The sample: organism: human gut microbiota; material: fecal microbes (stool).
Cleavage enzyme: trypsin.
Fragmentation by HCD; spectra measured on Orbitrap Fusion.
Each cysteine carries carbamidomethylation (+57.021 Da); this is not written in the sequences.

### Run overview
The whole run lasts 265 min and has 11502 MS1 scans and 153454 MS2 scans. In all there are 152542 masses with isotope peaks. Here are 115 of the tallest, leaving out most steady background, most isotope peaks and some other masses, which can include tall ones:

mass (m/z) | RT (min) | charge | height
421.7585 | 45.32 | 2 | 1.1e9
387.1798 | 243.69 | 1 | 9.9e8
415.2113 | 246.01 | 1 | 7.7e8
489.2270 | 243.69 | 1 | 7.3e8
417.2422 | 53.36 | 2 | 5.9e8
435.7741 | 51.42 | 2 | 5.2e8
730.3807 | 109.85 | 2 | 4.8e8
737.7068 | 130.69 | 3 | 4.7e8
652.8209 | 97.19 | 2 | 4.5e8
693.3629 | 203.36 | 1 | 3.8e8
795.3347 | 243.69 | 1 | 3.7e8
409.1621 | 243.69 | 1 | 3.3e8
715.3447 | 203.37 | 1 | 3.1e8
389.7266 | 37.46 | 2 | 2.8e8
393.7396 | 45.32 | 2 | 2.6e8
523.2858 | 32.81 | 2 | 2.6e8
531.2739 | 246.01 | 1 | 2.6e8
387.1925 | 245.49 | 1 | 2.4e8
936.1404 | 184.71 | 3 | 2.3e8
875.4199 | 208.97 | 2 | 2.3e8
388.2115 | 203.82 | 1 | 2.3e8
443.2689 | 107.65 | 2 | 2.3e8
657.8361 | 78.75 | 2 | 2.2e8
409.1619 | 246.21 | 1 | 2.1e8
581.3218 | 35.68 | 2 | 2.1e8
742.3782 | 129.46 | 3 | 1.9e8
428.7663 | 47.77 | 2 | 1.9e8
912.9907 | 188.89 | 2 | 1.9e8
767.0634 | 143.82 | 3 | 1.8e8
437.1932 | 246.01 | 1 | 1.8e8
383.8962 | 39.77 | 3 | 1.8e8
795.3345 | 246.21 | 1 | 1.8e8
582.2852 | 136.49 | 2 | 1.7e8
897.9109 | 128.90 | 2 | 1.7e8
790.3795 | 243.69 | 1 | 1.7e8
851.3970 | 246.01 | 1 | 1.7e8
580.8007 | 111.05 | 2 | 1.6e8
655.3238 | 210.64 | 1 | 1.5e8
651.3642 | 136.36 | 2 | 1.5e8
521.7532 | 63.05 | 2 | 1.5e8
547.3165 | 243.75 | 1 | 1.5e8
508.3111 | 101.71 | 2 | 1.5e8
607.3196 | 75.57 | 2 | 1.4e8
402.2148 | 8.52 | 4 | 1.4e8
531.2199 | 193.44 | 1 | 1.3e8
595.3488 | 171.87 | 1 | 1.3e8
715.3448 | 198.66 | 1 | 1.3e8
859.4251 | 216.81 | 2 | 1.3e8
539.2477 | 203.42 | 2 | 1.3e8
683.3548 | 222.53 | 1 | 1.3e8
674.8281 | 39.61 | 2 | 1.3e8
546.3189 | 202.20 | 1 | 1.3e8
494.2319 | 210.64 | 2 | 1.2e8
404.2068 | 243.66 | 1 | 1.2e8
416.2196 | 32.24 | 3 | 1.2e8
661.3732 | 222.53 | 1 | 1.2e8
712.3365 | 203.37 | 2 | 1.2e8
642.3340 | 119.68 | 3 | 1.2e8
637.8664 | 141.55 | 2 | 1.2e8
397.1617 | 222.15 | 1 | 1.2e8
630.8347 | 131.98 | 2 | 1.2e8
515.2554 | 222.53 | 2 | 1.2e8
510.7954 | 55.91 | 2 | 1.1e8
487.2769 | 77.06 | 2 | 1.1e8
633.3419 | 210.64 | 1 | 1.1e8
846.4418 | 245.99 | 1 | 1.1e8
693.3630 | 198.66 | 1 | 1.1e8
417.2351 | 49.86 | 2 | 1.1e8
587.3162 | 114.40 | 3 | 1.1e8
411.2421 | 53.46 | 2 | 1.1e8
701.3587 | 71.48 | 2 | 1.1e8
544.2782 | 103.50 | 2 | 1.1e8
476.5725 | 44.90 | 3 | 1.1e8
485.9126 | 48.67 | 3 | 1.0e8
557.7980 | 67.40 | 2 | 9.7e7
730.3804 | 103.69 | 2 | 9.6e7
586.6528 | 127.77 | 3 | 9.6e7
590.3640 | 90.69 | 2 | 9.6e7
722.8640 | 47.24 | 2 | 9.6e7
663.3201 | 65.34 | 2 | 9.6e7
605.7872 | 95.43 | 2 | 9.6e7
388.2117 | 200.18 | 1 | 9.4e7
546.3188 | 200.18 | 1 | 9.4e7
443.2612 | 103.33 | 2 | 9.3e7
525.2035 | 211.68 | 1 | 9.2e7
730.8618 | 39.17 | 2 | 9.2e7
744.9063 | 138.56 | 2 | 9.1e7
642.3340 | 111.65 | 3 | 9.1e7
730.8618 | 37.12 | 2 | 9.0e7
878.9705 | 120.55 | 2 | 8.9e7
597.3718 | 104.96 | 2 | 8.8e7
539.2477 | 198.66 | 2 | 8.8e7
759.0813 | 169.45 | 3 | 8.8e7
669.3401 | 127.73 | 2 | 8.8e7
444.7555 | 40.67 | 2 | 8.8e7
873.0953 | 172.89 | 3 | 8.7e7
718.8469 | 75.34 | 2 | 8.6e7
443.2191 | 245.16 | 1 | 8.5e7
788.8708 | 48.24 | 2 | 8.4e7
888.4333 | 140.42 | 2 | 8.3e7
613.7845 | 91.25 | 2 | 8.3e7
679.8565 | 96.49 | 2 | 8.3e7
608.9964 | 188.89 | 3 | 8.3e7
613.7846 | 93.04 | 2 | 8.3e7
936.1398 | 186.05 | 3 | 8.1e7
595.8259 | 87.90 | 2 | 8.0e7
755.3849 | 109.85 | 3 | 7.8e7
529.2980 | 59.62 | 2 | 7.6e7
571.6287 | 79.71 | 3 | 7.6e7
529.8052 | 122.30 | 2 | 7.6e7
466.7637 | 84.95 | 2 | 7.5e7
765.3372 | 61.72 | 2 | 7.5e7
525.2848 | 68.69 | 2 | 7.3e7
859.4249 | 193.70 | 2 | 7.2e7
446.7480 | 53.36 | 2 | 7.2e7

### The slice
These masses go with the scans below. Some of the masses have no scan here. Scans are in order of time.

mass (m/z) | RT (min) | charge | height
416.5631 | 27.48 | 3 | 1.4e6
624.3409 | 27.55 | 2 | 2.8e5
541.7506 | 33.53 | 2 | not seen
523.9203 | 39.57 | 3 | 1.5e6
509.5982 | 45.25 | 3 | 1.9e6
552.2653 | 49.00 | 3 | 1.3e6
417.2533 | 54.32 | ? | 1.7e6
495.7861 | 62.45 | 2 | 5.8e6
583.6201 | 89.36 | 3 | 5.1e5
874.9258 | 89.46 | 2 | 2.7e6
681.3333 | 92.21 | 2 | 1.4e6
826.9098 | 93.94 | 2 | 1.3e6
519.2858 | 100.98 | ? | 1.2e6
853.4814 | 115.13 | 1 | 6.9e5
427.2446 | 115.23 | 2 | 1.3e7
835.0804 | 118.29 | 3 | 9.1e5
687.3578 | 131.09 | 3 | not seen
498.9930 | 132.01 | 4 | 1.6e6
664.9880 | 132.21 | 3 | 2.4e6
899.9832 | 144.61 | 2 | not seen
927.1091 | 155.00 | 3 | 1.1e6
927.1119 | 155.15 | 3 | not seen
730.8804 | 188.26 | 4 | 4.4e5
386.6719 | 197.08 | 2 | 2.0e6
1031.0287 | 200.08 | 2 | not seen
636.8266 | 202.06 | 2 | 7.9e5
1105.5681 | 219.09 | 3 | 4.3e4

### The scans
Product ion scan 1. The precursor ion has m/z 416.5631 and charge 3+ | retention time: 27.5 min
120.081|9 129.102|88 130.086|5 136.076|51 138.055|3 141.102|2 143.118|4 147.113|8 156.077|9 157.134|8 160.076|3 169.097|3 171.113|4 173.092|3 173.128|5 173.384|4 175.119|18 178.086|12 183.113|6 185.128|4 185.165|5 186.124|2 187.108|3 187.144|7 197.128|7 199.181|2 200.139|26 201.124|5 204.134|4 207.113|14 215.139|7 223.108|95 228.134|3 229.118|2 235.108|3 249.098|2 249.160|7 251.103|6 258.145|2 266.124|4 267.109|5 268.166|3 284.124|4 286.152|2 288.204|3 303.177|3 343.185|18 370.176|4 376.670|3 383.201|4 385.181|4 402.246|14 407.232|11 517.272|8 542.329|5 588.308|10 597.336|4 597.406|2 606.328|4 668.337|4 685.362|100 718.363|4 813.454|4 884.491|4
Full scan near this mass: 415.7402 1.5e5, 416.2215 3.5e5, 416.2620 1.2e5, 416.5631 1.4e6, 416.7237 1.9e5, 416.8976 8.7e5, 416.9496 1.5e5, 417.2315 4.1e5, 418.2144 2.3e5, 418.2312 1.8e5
Peak labels: 136.08 (immonium Y) | 141.10 (int PA-CO) | 157.13 (int IA-CO) | 169.10 (int PA) | 175.12 (y1) | 185.13 (int IA) | 200.14 (int AK) | 223.11 (a2) | 228.13 (int VQ) | 251.10 (b2) | 284.12 (int PAD) | 286.15 (y2-NH3) | 303.18 (y2) | 343.19 (y6^2+) | 402.25 (y3) | 407.23 (y7^2+) | 517.27 (y4) | 588.31 (y5) | 668.34 (y6-NH3) | 685.36 (y6) | 813.45 (y7) | 884.49 (y8)
Top candidate: SYIAKPADVQR (confidence 99%)

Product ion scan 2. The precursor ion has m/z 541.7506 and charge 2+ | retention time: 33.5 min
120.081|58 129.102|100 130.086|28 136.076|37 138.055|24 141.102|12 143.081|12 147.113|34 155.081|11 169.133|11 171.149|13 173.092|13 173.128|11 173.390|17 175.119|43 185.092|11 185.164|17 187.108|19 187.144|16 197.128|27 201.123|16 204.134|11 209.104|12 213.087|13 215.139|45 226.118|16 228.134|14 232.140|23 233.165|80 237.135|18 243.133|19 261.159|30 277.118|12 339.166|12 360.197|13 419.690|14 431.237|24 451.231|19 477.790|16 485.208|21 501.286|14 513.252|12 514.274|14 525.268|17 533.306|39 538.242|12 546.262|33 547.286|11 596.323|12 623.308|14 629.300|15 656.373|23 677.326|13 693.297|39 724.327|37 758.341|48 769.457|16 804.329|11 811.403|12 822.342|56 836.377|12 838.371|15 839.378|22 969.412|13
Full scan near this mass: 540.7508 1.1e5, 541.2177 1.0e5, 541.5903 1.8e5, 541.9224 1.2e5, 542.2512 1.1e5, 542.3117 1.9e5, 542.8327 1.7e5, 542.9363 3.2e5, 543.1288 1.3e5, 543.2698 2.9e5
Peak labels: 120.08 (immonium F) | 175.12 (y1) | 232.14 (y2) | 233.17 (a2) | 261.16 (b2) | 360.20 (y3) | 431.24 (y4) | 485.21 (y8^2+) | 546.26 (y5) | 629.30 (y6-CH4SO) | 693.30 (y6) | 758.34 (y7-CH4SO) | 804.33 (y7-H2O) | 822.34 (y7) | 969.41 (y8)
Top candidate: LFEM(ox)DAQGR (confidence 99%)

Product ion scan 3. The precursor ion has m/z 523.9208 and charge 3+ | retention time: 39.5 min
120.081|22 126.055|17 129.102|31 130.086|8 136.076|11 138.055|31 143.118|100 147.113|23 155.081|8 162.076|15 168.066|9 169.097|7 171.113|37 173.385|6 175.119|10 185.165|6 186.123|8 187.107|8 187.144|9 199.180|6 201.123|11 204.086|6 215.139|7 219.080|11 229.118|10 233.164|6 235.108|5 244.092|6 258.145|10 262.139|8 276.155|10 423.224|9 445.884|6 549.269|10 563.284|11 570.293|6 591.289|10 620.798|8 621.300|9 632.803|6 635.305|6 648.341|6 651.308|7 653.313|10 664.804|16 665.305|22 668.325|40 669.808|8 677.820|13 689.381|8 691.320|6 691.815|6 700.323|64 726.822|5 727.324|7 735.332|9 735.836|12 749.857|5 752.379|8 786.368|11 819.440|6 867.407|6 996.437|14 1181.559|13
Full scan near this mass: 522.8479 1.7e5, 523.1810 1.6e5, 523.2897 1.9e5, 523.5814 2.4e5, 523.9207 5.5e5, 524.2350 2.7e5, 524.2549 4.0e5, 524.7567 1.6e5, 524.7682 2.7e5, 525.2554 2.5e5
Peak labels: 120.08 (immonium F) | 129.10 (y1-H2O) | 130.09 (y1-NH3) | 143.12 (a2) | 147.11 (y1) | 171.11 (b2) | 186.12 (int GK) | 201.12 (int VE-CO) | 219.08 (int AM(ox)) | 229.12 (int VE) | 258.15 (y2-H2O) | 276.16 (y2) | 423.22 (y3) | 591.29 (y10^2+) | 632.80 (y11-CH4SO^2+) | 635.31 (y5-H2O) | 653.31 (y5) | 664.80 (y11^2+) | 665.31 (y11^2+ 13C) | 668.33 (y12-CH4SO^2+) | 691.32 (y12-H2O^2+) | 691.82 (y12-NH3^2+) | 700.32 (y12^2+) | 749.86 (y13^2+) | 752.38 (y6) | 867.41 (y7) | 1181.56 (y10)
Top candidate: AVAM(ox)GKEDVETFEK (confidence 99%)

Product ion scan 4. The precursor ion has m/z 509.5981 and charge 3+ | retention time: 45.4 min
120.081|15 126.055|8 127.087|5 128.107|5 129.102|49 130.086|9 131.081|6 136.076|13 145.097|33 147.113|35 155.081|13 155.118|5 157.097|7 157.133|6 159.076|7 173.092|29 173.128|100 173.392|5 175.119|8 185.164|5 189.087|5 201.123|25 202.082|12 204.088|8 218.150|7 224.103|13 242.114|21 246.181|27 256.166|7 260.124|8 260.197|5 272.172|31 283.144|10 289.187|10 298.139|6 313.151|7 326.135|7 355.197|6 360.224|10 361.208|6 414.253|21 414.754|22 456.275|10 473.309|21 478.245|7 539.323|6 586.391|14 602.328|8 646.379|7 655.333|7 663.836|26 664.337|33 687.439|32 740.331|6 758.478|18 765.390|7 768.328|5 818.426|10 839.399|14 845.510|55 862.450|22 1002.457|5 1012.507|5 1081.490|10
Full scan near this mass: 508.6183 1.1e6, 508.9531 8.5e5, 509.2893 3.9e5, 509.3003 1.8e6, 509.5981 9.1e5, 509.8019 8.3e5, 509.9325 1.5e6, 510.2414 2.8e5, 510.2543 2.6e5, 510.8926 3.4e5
Peak labels: 129.10 (y1-H2O) | 130.09 (y1-NH3) | 147.11 (y1) | 173.13 (a2) | 201.12 (b2) | 246.18 (y2) | 361.21 (y3) | 478.25 (y9^2+) | 663.84 (y13^2+) | 664.34 (y13^2+ 13C) | 818.43 (y8) | 1012.51 (y10)
Top candidate: TVSNLGHSGDVVDVK (confidence 99%)

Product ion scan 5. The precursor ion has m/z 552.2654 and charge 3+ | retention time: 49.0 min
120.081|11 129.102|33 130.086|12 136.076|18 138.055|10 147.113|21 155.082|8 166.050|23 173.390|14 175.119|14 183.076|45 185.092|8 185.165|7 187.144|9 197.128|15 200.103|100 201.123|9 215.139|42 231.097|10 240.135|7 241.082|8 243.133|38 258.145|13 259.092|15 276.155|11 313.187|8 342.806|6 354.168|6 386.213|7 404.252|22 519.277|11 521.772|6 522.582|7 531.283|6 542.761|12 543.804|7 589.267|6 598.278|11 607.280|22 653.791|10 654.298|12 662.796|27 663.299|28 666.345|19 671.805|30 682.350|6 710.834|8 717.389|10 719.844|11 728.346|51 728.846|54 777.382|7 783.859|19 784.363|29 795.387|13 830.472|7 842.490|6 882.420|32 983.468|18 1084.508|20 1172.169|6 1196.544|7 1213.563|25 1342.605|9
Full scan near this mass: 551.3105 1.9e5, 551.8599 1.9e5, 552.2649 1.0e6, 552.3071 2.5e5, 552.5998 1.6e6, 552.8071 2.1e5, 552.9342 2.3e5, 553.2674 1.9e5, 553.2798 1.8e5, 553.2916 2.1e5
Peak labels: 120.08 (immonium F) | 129.10 (y1-H2O) | 130.09 (y1-NH3) | 147.11 (y1) | 183.08 (b2-NH3) | 200.10 (b2) | 215.14 (int IE-CO) | 231.10 (int ET) | 241.08 (int EE-H2O) | 243.13 (int IE) | 258.15 (y2-H2O) | 259.09 (int EE) | 276.16 (y2) | 313.19 (b3) | 404.25 (y3) | 519.28 (y4) | 542.76 (y9^2+) | 598.28 (y10-H2O^2+) | 607.28 (y10^2+) | 662.80 (y11-H2O^2+) | 663.30 (y11-H2O^2+ 13C) | 666.35 (y5) | 671.81 (y11^2+) | 728.35 (y12^2+) | 728.85 (y12^2+ 13C) | 777.38 (y6-H2O) | 783.86 (y13-NH3^2+) | 784.36 (y13-NH3^2+ 13C) | 795.39 (y6) | 882.42 (y7) | 983.47 (y8) | 1084.51 (y9) | 1213.56 (y10) | 1342.61 (y11)
Top candidate: AQIEETTSEFDKEK (confidence 99%)

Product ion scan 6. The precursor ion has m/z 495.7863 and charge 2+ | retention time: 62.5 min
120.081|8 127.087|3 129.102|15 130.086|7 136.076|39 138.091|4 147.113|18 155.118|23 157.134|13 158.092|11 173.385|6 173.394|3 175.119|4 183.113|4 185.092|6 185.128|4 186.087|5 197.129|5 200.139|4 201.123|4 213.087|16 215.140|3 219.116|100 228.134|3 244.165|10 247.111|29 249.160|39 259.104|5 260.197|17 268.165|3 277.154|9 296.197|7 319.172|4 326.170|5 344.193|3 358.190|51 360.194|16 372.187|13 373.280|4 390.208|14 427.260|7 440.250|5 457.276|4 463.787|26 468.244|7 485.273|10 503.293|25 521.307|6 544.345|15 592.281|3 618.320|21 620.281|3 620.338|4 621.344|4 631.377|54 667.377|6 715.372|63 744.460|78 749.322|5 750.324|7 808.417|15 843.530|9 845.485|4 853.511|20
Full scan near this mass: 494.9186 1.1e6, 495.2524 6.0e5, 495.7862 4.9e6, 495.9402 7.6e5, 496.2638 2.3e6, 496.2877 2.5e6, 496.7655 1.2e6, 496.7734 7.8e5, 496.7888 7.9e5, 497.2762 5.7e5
Peak labels: 129.10 (y1-H2O) | 130.09 (y1-NH3) | 147.11 (y1) | 183.11 (b2-CH4SO) | 219.12 (a2) | 244.17 (y4^2+) | 247.11 (b2) | 259.10 (int SGN) | 260.20 (y2) | 296.20 (b3-CH4SO) | 360.19 (b3) | 372.19 (int ISGN) | 373.28 (y3) | 440.25 (b5-CH4SO) | 463.79 (parent-CH4SO^2+) | 544.35 (y5) | 631.38 (y6) | 667.38 (b7-CH4SO) | 744.46 (y7) | 843.53 (y8)
Top candidate: M(ox)VISGNLLK (confidence 99%)

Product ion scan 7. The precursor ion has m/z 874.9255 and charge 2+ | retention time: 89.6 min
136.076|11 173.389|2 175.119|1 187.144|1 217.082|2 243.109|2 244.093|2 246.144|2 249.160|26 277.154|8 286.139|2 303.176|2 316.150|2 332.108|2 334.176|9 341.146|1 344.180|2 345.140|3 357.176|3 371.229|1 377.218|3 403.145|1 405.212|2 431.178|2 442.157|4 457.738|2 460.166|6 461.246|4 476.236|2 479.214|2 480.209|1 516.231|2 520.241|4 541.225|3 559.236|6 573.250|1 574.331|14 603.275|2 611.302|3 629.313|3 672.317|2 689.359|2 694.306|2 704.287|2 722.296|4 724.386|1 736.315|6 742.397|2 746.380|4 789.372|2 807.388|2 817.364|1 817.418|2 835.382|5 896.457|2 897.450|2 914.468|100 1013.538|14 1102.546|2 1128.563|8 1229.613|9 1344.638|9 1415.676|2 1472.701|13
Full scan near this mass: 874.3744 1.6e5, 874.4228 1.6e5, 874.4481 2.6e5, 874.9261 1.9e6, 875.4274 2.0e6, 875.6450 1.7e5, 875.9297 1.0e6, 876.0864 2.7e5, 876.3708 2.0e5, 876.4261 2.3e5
Peak labels: 136.08 (immonium Y) | 175.12 (y1) | 217.08 (int DT) | 244.09 (int GAD) | 249.16 (a2) | 277.15 (b2) | 286.14 (int GDI) | 303.18 (y3) | 316.15 (int TDV) | 332.11 (int DTD) | 334.18 (b3) | 341.15 (int PAGD) | 345.14 (int GADT) | 357.18 (int IGAD) | 377.22 (a4) | 403.15 (int ADTD) | 405.21 (b4) | 431.18 (int DTDV) | 457.74 (y10^2+) | 461.25 (y5) | 520.24 (b5) | 574.33 (y6) | 603.28 (b6-H2O) | 689.36 (y7) | 736.32 (b7) | 746.38 (y8) | 807.39 (a8) | 817.42 (y9) | 835.38 (b8) | 896.46 (y10-H2O) | 897.45 (y10-NH3) | 914.47 (y10) | 1013.54 (y11) | 1128.56 (y12) | 1229.61 (y13) | 1344.64 (y14) | 1415.68 (y15) | 1472.70 (y16)
Top candidate: YIGADTDVPAGDIGTGAR (confidence 99%)

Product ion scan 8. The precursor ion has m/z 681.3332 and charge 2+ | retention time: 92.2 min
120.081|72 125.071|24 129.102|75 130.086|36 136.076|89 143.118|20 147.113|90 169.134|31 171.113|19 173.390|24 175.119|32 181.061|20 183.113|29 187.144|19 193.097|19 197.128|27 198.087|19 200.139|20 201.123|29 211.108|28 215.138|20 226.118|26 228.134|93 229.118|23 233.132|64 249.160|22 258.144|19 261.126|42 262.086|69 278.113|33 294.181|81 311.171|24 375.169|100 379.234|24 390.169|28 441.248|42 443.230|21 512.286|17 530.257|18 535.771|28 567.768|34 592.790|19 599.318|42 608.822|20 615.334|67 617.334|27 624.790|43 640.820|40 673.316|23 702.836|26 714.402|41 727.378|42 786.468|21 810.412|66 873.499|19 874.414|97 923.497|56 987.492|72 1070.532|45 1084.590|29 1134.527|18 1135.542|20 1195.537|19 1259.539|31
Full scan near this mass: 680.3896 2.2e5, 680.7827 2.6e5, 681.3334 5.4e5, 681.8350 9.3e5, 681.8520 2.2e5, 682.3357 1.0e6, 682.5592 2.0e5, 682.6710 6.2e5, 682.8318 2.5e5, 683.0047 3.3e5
Peak labels: 120.08 (immonium F) | 129.10 (y1-H2O) | 130.09 (y1-NH3) | 147.11 (y1) | 200.14 (a2) | 211.11 (b2-NH3) | 228.13 (b2) | 294.18 (y2) | 311.17 (b3-CH4SO) | 375.17 (b3) | 441.25 (y3) | 512.29 (y4) | 535.77 (y9-CH4SO^2+) | 567.77 (y9^2+) | 592.79 (y10-CH4SO^2+) | 599.32 (y5) | 624.79 (y10^2+) | 727.38 (y6) | 810.41 (y7-CH4SO) | 874.41 (y7) | 923.50 (y8-CH4SO) | 987.49 (y8) | 1070.53 (y9-CH4SO) | 1134.53 (y9)
Top candidate: INM(ox)IM(ox)QSAFFK (confidence 99%)

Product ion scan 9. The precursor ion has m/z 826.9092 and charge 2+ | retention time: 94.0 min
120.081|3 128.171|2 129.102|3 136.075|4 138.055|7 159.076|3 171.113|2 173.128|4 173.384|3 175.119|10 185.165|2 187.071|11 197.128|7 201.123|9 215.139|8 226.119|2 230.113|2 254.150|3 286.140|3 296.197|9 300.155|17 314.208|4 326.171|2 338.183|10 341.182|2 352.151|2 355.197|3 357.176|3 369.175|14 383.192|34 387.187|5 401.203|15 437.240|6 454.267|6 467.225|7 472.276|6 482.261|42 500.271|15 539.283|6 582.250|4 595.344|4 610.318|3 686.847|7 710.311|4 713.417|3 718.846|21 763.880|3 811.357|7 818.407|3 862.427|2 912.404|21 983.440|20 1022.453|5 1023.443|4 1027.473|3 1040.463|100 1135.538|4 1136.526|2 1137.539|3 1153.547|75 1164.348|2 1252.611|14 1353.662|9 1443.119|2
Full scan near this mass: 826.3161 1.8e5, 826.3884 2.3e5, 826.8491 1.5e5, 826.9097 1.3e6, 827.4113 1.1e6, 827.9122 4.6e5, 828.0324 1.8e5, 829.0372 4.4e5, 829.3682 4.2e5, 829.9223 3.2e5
Peak labels: 136.08 (immonium Y) | 159.08 (a2) | 171.11 (int IG) | 173.13 (int TV-CO) | 175.12 (y1) | 187.07 (b2) | 197.13 (int IT-H2O) | 201.12 (int TV) | 215.14 (int IT) | 230.11 (int TQ) | 296.20 (int ITV-H2O) | 300.16 (b3) | 314.21 (int ITV) | 338.18 (y2) | 383.19 (b4-H2O) | 401.20 (b4) | 467.23 (y3) | 472.28 (a5) | 482.26 (b5-H2O) | 500.27 (b5) | 582.25 (y4) | 595.34 (b6-H2O) | 710.31 (y5) | 811.36 (y6) | 912.40 (y7) | 983.44 (y8) | 1022.45 (y9-H2O) | 1023.44 (y9-NH3) | 1040.46 (y9) | 1135.54 (y10-H2O) | 1136.53 (y10-NH3) | 1137.54 (y10-NH3 13C) | 1153.55 (y10) | 1252.61 (y11) | 1353.66 (y12)
Top candidate: GEITVIGATTQDEYR (confidence 99%)

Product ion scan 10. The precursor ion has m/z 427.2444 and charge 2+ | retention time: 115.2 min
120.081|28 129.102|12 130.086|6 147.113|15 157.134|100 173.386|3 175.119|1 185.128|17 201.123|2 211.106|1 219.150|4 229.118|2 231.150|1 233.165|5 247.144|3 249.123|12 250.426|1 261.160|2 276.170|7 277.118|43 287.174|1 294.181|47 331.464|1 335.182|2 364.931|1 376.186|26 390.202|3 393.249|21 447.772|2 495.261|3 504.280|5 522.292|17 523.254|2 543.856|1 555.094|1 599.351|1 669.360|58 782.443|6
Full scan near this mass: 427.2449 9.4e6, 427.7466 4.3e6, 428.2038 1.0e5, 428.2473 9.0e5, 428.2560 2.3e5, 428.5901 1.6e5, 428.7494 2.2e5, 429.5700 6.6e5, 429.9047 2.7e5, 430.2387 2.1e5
Peak labels: 120.08 (immonium F) | 129.10 (y1-H2O) | 130.09 (y1-NH3) | 147.11 (y1) | 157.13 (a2) | 185.13 (b2) | 201.12 (int EV-CO) | 211.11 (int EV-H2O) | 219.15 (int VF-CO) | 229.12 (int EV) | 233.17 (int IF-CO) | 247.14 (int VF) | 249.12 (int FE-CO) | 261.16 (int IF) | 276.17 (y2-H2O) | 277.12 (int FE) | 294.18 (y2) | 335.18 (y5^2+) | 376.19 (int FEV) | 390.20 (int IFE) | 393.25 (y3) | 504.28 (y4-H2O) | 522.29 (y4) | 523.25 (int FEVF) | 669.36 (y5) | 782.44 (y6)
Top candidate: AIFEVFK (confidence 99%)

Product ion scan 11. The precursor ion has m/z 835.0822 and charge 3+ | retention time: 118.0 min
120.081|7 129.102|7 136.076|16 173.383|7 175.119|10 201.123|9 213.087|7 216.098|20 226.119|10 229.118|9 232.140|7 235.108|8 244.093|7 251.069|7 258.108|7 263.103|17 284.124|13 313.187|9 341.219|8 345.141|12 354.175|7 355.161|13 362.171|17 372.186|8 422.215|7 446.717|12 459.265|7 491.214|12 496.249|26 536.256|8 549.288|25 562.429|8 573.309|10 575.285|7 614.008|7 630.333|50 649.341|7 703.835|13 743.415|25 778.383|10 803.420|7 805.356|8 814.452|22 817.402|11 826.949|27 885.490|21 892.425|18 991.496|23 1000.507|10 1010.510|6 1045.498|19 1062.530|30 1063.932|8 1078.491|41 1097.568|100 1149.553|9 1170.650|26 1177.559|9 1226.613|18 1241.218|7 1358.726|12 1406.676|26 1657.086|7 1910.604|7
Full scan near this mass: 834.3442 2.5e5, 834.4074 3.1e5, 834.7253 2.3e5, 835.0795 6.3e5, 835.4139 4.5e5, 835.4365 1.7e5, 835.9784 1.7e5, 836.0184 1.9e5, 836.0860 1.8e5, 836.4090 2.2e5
Peak labels: 175.12 (y1) | 213.09 (int PD) | 216.10 (int SQ) | 232.14 (y2) | 244.09 (int EN) | 258.11 (int QE) | 284.12 (int PDA) | 313.19 (int AALG) | 345.14 (int SQE) | 355.16 (int QEP) | 372.19 (int NVAS) | 422.22 (b4) | 446.72 (b8^2+) | 459.27 (y5) | 496.25 (b9^2+) | 536.26 (b5) | 549.29 (y12^2+) | 573.31 (y6) | 575.29 (b11^2+) | 630.33 (y7) | 649.34 (b6) | 703.84 (b13^2+) | 743.42 (y8) | 778.38 (b7) | 814.45 (y9) | 885.49 (y10) | 892.43 (b8) | 991.50 (b9) | 1000.51 (y11) | 1045.50 (b10-NH3) | 1062.53 (b10) | 1097.57 (y12) | 1149.55 (b11) | 1226.61 (y13) | 1406.68 (b13)
Top candidate: NLGHNLENVASQEPDAALGNGGLGR (confidence 99%)

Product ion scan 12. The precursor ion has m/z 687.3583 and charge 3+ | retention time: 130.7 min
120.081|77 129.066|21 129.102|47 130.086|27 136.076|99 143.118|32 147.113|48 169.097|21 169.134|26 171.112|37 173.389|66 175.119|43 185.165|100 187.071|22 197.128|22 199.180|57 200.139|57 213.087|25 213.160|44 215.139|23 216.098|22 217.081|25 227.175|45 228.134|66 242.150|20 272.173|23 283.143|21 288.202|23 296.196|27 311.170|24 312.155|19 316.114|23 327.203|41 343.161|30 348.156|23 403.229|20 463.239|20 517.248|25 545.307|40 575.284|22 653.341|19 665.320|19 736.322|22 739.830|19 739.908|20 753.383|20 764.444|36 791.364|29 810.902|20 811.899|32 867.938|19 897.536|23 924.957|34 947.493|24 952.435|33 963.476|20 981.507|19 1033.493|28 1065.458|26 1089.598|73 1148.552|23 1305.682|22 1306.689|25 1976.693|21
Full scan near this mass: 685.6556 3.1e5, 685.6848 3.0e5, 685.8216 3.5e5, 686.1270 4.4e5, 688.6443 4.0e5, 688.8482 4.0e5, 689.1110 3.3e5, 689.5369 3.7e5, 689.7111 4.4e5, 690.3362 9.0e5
Peak labels: no ion series assigned
Top candidate: no peptide assigned

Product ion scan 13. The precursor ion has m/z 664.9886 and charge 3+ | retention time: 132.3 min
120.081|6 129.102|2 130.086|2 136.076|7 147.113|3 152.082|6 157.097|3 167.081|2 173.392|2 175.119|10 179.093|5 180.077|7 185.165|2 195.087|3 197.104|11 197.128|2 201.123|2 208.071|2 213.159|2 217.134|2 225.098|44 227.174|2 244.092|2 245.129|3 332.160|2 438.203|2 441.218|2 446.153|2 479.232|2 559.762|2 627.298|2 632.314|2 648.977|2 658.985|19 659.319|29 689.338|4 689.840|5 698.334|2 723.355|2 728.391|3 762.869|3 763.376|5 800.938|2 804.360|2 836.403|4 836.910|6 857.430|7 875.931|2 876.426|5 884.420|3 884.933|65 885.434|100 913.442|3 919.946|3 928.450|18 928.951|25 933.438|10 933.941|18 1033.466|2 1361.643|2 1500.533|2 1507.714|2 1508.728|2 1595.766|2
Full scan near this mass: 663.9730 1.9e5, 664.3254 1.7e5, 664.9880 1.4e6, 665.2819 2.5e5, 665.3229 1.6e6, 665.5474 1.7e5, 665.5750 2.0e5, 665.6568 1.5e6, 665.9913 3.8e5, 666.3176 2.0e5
Peak labels: 120.08 (immonium F) | 136.08 (immonium Y) | 175.12 (y1) | 197.10 (a2) | 217.13 (int PF-CO) | 225.10 (b2) | 245.13 (int PF) | 332.16 (int SPF) | 479.23 (int SPFF) | 559.76 (b9-H2O^2+) | 632.31 (y4) | 658.99 (parent-H2O^3+) | 659.32 (parent-NH3^3+) | 689.34 (y10^2+) | 689.84 (y10^2+ 13C) | 762.87 (y11^2+) | 857.43 (y6) | 875.93 (y13-H2O^2+) | 876.43 (y13-NH3^2+) | 884.93 (y13^2+) | 885.43 (y13^2+ 13C) | 928.45 (y14^2+) | 928.95 (y14^2+ 13C) | 1361.64 (b11) | 1507.71 (y11-NH3) | 1508.73 (y11-NH3 13C)
Top candidate: HSPFFSNYRPQFYFR (confidence 99%)

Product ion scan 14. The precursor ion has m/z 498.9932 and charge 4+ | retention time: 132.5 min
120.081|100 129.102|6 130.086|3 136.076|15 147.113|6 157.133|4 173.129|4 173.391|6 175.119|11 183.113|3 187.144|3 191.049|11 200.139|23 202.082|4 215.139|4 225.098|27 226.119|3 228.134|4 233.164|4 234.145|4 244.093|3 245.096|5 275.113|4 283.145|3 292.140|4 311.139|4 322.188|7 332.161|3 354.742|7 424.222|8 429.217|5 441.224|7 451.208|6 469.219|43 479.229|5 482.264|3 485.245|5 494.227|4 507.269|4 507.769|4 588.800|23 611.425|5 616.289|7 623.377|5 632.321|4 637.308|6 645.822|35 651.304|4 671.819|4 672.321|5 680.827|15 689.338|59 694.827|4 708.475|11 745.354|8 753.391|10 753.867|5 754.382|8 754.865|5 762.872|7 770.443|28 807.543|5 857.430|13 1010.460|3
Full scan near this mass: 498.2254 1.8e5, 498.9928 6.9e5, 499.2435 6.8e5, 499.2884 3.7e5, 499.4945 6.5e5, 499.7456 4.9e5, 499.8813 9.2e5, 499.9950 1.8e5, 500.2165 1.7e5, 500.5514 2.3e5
The same neutral mass as scan 13, in a different charge state and at about the same time. Shared peaks include scan 13's b2, y1, y4, y6, y10^2+ and y11^2+.
Peak labels: 120.08 (immonium F) | 136.08 (immonium Y) | 175.12 (y1) | 202.08 (int SN) | 225.10 (b2) | 226.12 (int PQ) | 283.15 (int FY-CO) | 311.14 (int FY) | 322.19 (y2) | 332.16 (int SPF) | 429.22 (y6^2+) | 441.22 (a4) | 451.21 (b4-H2O) | 469.22 (b4) | 479.23 (int SPFF) | 507.27 (y7^2+) | 507.77 (y7^2+ 13C) | 588.80 (y8^2+) | 616.29 (b5) | 632.32 (y4) | 637.31 (y9-NH3^2+) | 645.82 (y9^2+) | 672.32 (b11-H2O^2+) | 680.83 (y10-NH3^2+) | 689.34 (y10^2+) | 753.87 (y11-H2O^2+) | 762.87 (y11^2+) | 857.43 (y6)
Top candidate: HSPFFSNYRPQFYFR (confidence 99%)

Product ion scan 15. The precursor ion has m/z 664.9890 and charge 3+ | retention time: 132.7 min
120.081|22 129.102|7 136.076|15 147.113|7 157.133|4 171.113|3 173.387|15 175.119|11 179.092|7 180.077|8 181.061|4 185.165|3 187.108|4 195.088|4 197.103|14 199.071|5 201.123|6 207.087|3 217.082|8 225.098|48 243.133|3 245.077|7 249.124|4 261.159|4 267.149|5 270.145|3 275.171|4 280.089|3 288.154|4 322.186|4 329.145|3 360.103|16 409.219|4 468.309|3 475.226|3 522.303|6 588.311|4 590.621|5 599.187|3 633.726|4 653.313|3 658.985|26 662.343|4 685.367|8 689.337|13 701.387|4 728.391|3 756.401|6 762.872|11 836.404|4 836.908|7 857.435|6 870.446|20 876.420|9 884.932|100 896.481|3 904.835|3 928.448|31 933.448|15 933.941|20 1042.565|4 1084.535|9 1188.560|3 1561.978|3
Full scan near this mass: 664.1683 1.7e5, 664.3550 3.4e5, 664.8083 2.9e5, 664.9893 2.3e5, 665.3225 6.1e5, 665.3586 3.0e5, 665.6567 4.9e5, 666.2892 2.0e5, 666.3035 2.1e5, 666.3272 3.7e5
The same precursor as scan 13 and at about the same time. The peaks in common include that scan's b2, y1, y6, y10^2+, y11^2+, y13^2+ and y14^2+.
Peak labels: 120.08 (immonium F) | 136.08 (immonium Y) | 175.12 (y1) | 197.10 (a2) | 207.09 (b2-H2O) | 225.10 (b2) | 322.19 (y2) | 658.99 (parent-H2O^3+) | 689.34 (y10^2+) | 762.87 (y11^2+) | 857.44 (y6) | 876.42 (y13-NH3^2+) | 884.93 (y13^2+) | 928.45 (y14^2+)
Top candidate: HSPFFSNYRPQFYFR (confidence 99%)

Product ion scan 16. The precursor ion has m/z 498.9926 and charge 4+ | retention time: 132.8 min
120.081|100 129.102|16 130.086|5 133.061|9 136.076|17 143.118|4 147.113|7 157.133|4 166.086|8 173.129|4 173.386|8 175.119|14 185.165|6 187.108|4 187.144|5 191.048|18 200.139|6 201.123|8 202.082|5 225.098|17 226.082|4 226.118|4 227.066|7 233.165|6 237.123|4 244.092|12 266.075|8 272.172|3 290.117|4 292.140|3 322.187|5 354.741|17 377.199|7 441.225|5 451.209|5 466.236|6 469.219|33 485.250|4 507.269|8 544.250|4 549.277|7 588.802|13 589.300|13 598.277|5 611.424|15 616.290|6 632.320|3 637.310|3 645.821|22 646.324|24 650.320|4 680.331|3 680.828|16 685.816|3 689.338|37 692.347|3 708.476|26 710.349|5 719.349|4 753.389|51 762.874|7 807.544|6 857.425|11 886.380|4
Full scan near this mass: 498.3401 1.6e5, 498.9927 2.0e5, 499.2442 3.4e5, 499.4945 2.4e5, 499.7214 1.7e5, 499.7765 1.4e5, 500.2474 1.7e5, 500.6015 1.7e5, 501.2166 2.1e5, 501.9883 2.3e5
Same precursor as scan 14 and at about the same time. Shared peaks include that scan's y2, y4, y6, y7^2+, y8^2+, y9^2+, y10^2+ and y11^2+.
Peak labels: 120.08 (immonium F) | 136.08 (immonium Y) | 175.12 (y1) | 202.08 (int SN) | 225.10 (b2) | 226.12 (int PQ) | 322.19 (y2) | 441.23 (a4) | 451.21 (b4-H2O) | 469.22 (b4) | 485.25 (y3) | 507.27 (y7^2+) | 588.80 (y8^2+) | 589.30 (y8^2+ 13C) | 598.28 (b5-H2O) | 616.29 (b5) | 632.32 (y4) | 637.31 (y9-NH3^2+) | 645.82 (y9^2+) | 646.32 (y9^2+ 13C) | 680.33 (y10-H2O^2+) | 680.83 (y10-NH3^2+) | 689.34 (y10^2+) | 762.87 (y11^2+) | 857.43 (y6)
Top candidate: HSPFFSNYRPQFYFR (confidence 99%)

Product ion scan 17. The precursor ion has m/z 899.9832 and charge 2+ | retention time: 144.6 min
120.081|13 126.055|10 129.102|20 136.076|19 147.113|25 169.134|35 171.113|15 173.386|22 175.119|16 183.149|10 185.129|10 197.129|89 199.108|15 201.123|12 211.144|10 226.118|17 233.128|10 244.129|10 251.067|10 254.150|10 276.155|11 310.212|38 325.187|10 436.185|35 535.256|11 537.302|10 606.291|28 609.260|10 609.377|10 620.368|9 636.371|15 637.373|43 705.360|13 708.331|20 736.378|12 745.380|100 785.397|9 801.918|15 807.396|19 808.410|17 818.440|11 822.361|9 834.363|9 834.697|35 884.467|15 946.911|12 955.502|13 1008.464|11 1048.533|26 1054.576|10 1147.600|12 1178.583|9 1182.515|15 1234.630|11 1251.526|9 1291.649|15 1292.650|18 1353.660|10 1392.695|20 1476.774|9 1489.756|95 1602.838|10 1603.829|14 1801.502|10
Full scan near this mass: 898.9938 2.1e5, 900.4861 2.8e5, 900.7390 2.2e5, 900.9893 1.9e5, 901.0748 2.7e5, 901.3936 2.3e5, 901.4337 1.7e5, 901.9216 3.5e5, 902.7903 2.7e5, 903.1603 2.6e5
Peak labels: 129.10 (y1-H2O) | 147.11 (y1) | 169.13 (a2) | 171.11 (int VA) | 183.15 (int PI-CO) | 197.13 (b2) | 199.11 (int PT) | 201.12 (int VT) | 211.14 (int PI) | 226.12 (int GSV-H2O) | 244.13 (int GSV) | 276.16 (y2) | 310.21 (b3) | 436.19 (y3) | 535.26 (y4) | 606.29 (y5) | 705.36 (y6) | 736.38 (y14-H2O^2+) | 745.38 (y14^2+) | 801.92 (y15^2+) | 818.44 (y7) | 1048.53 (y9) | 1147.60 (y10) | 1234.63 (y11) | 1291.65 (y12) | 1292.65 (y12 13C) | 1392.70 (y13) | 1489.76 (y14) | 1602.84 (y15) | 1603.83 (y15 13C)
Top candidate: VPIPTGSVTELVAVCEK (confidence 99%)

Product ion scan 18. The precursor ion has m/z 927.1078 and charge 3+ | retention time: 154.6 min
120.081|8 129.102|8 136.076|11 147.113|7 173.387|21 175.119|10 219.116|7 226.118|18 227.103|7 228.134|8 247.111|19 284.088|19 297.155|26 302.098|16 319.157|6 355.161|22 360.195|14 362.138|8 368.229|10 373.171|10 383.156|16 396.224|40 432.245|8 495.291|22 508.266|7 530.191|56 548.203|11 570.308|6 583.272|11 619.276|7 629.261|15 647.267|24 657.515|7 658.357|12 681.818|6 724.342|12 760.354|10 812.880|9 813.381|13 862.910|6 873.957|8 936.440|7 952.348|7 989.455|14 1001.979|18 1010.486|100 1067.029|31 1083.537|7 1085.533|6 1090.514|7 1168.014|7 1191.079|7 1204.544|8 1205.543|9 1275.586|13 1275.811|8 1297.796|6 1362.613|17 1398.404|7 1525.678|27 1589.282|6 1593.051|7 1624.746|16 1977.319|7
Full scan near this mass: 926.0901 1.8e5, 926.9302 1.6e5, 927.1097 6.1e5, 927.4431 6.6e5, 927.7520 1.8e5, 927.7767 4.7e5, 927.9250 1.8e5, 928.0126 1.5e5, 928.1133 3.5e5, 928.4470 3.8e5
Peak labels: 120.08 (immonium F) | 136.08 (immonium Y) | 175.12 (y1) | 219.12 (int VM(ox)-CO) | 226.12 (int PAG) | 228.13 (int GAV) | 247.11 (int VM(ox)) | 284.09 (b3-H2O) | 297.16 (int PAGA) | 302.10 (b3) | 319.16 (y4^2+) | 360.20 (int M(ox)VI) | 362.14 (int DVM(ox)) | 383.16 (b4-H2O) | 396.22 (int PAGAV) | 495.29 (int PAGAVV) | 508.27 (y3) | 530.19 (b5-H2O) | 548.20 (b5) | 583.27 (b6-CH4SO) | 619.28 (a6) | 629.26 (b6-H2O) | 647.27 (b6) | 681.82 (y11^2+) | 724.34 (y5) | 760.35 (b7) | 812.88 (y13^2+) | 813.38 (y13^2+ 13C) | 989.46 (y7) | 1001.98 (y18-NH3^2+) | 1010.49 (y18^2+) | 1067.03 (y19^2+) | 1090.51 (y8) | 1204.54 (y9) | 1205.54 (y9 13C) | 1275.59 (y10) | 1362.61 (y11) | 1525.68 (y12) | 1624.75 (y13)
Top candidate: EGDVM(ox)VIPAGAVVYSANTHQSEWFR (confidence 99%)

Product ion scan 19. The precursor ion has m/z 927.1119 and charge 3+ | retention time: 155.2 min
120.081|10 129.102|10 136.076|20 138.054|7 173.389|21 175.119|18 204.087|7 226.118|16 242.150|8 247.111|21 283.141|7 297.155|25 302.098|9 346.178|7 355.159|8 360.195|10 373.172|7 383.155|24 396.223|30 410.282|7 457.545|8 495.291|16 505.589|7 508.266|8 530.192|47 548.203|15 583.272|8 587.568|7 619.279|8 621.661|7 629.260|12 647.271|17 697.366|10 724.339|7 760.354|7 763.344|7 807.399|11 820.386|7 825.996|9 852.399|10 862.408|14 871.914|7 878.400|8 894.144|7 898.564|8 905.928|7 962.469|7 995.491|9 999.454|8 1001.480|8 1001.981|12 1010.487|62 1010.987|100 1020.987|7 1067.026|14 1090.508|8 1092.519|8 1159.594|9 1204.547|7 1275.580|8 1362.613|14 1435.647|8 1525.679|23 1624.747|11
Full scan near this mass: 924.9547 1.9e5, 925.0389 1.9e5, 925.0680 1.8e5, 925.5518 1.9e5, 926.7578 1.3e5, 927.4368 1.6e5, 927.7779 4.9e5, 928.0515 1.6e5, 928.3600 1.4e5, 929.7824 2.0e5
Same precursor as scan 18. Shared peaks include that scan's y8, y9, y10, y11, y12, y13, y18^2+ and y19^2+.
Peak labels: 120.08 (immonium F) | 136.08 (immonium Y) | 175.12 (y1) | 226.12 (int PAG) | 247.11 (int VM(ox)) | 297.16 (int PAGA) | 302.10 (b3) | 346.18 (int VM(ox)V) | 360.20 (int M(ox)VI) | 383.16 (b4-H2O) | 396.22 (int PAGAV) | 495.29 (int PAGAVV) | 508.27 (y3) | 530.19 (b5-H2O) | 548.20 (b5) | 583.27 (b6-CH4SO) | 619.28 (a6) | 629.26 (b6-H2O) | 647.27 (b6) | 724.34 (y5) | 760.35 (b7) | 763.34 (y12^2+) | 852.40 (y6) | 862.41 (y14^2+) | 1001.48 (y18-H2O^2+) | 1001.98 (y18-NH3^2+) | 1010.49 (y18^2+) | 1010.99 (y18^2+ 13C) | 1067.03 (y19^2+) | 1090.51 (y8) | 1204.55 (y9) | 1275.58 (y10) | 1362.61 (y11) | 1525.68 (y12) | 1624.75 (y13)
Top candidate: EGDVM(ox)VIPAGAVVYSANTHQSEWFR (confidence 99%)

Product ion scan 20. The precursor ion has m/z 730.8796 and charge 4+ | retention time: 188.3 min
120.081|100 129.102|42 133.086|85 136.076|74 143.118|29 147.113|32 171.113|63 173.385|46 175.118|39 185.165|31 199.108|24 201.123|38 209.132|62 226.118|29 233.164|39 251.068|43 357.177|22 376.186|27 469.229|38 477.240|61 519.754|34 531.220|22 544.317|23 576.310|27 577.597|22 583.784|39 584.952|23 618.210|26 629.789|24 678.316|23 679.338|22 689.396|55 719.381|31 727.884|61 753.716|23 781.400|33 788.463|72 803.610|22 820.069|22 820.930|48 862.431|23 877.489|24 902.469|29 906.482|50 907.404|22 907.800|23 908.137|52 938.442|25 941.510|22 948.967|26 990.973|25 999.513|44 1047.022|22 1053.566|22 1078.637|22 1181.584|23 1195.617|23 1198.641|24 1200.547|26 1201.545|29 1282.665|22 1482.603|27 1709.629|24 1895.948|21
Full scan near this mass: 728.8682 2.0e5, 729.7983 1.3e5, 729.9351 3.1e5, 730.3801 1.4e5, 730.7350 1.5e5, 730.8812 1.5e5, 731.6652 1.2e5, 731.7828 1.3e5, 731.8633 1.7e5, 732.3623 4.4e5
Peak labels: 120.08 (immonium F) | 171.11 (a2) | 175.12 (y1) | 199.11 (b2) | 357.18 (int DAGI) | 477.24 (y5) | 519.75 (b9^2+) | 576.31 (y6) | 583.78 (b11^2+) | 678.32 (b19^3+) | 689.40 (y7) | 719.38 (y14-NH3^2+) | 727.88 (y14^2+) | 788.46 (y8) | 820.93 (y16^2+) | 877.49 (y17^2+) | 907.80 (y26^3+) | 908.14 (y26^3+ 13C) | 941.51 (y19^2+) | 1895.95 (b18)
Top candidate: TPFNNVLHDAGISVSDIDHVVLVGGSTR via the M+1 peak (confidence 90%)

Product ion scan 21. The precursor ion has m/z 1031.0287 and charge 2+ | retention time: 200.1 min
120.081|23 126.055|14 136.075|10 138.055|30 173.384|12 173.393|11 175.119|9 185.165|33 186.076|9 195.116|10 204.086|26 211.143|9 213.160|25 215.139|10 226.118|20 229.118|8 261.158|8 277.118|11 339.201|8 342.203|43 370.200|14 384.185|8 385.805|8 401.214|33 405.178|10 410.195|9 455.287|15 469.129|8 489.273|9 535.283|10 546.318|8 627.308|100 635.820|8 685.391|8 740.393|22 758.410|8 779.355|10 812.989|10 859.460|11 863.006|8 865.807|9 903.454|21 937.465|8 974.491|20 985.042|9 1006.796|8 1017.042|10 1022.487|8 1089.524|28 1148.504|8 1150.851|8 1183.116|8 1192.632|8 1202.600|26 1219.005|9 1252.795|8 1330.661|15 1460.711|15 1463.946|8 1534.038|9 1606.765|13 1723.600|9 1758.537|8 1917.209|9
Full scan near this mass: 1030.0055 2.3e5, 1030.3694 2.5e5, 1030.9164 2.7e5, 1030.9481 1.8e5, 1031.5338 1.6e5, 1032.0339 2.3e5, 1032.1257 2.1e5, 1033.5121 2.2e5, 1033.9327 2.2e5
Peak labels: 120.08 (immonium F) | 136.08 (immonium Y) | 175.12 (y1) | 185.17 (a2) | 213.16 (b2) | 342.20 (b3) | 384.19 (y3-NH3) | 401.21 (y3) | 405.18 (int FEQ) | 455.29 (b4) | 489.27 (int VELF) | 859.46 (b7) | 974.49 (y8) | 1089.52 (y9) | 1202.60 (y10) | 1330.66 (y11) | 1606.77 (y13)
Top candidate: IVELFEQIDEYIPAPER (confidence 99%)

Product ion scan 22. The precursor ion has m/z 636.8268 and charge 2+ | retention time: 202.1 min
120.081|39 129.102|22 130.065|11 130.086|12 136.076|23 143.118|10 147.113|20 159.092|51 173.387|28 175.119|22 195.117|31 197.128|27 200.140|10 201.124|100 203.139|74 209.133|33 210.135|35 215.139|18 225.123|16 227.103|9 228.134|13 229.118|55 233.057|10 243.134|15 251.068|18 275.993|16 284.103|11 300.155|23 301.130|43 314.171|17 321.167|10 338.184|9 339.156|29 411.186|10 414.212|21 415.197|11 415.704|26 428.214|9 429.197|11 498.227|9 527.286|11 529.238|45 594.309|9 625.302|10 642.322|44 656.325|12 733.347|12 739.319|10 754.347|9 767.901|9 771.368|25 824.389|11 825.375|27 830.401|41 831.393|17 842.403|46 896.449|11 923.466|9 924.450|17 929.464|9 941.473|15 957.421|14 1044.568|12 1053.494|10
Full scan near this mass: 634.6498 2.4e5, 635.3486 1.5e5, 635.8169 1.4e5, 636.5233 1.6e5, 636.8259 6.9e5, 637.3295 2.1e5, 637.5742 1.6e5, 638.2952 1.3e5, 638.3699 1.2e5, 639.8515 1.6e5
Peak labels: 159.09 (immonium W) | 200.14 (int NI-CO) | 201.12 (a2) | 203.14 (y2) | 215.14 (int IE-CO) | 225.12 (int IE-H2O) | 228.13 (int NI) | 229.12 (b2) | 243.13 (int IE) | 300.16 (int EAV) | 301.13 (int WN) | 314.17 (y3-H2O) | 414.21 (int IWN) | 415.20 (b3) | 428.21 (int NIEA) | 429.20 (int EAVE) | 529.24 (b4) | 625.30 (b5-NH3) | 642.32 (b5) | 754.35 (b6-NH3) | 771.37 (b6) | 824.39 (b7-H2O) | 825.38 (b7-NH3) | 842.40 (b7) | 923.47 (b8-H2O) | 924.45 (b8-NH3) | 941.47 (b8) | 1053.49 (b9-NH3)
Top candidate: DIWNIEAVEIA (confidence 99%)

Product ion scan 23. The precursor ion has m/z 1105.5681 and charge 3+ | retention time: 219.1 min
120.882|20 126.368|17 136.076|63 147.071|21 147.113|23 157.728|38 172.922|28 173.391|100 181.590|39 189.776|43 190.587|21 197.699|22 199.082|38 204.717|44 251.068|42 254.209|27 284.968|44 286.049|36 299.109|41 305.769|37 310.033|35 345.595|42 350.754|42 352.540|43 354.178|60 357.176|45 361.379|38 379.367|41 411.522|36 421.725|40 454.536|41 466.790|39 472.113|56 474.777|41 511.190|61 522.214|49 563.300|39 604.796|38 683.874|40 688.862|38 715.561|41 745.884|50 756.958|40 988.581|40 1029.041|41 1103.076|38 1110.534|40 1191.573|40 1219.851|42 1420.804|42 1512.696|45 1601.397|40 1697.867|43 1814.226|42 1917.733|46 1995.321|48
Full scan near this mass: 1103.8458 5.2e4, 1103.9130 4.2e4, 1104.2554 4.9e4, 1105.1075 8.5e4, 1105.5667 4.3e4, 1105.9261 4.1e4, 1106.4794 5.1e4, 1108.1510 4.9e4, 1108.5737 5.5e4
Peak labels: no ion series assigned
Top candidate: unassigned

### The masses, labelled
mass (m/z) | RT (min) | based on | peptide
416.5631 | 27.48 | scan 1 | SYIAKPADVQR
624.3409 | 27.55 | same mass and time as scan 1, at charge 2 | SYIAKPADVQR
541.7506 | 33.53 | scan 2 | LFEM(ox)DAQGR
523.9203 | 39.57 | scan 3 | AVAM(ox)GKEDVETFEK
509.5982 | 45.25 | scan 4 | TVSNLGHSGDVVDVK
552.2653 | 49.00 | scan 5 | AQIEETTSEFDKEK
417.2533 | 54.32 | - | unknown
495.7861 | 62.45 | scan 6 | M(ox)VISGNLLK
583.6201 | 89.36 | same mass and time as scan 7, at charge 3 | YIGADTDVPAGDIGTGAR
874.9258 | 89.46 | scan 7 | YIGADTDVPAGDIGTGAR
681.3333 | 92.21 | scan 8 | INM(ox)IM(ox)QSAFFK
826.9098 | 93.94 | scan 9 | GEITVIGATTQDEYR
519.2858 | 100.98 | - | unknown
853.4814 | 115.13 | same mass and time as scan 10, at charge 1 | AIFEVFK
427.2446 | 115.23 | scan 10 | AIFEVFK
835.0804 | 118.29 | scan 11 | NLGHNLENVASQEPDAALGNGGLGR
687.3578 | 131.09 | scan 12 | unknown
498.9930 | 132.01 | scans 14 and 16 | HSPFFSNYRPQFYFR
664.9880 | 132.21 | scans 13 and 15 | HSPFFSNYRPQFYFR
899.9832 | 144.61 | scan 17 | VPIPTGSVTELVAVCEK
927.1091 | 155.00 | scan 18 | EGDVM(ox)VIPAGAVVYSANTHQSEWFR
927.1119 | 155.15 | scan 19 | EGDVM(ox)VIPAGAVVYSANTHQSEWFR
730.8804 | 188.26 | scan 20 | TPFNNVLHDAGISVSDIDHVVLVGGSTR via the M+1 peak
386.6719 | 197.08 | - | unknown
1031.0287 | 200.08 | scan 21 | IVELFEQIDEYIPAPER
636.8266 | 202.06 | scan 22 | DIWNIEAVEIA
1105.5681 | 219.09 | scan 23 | unknown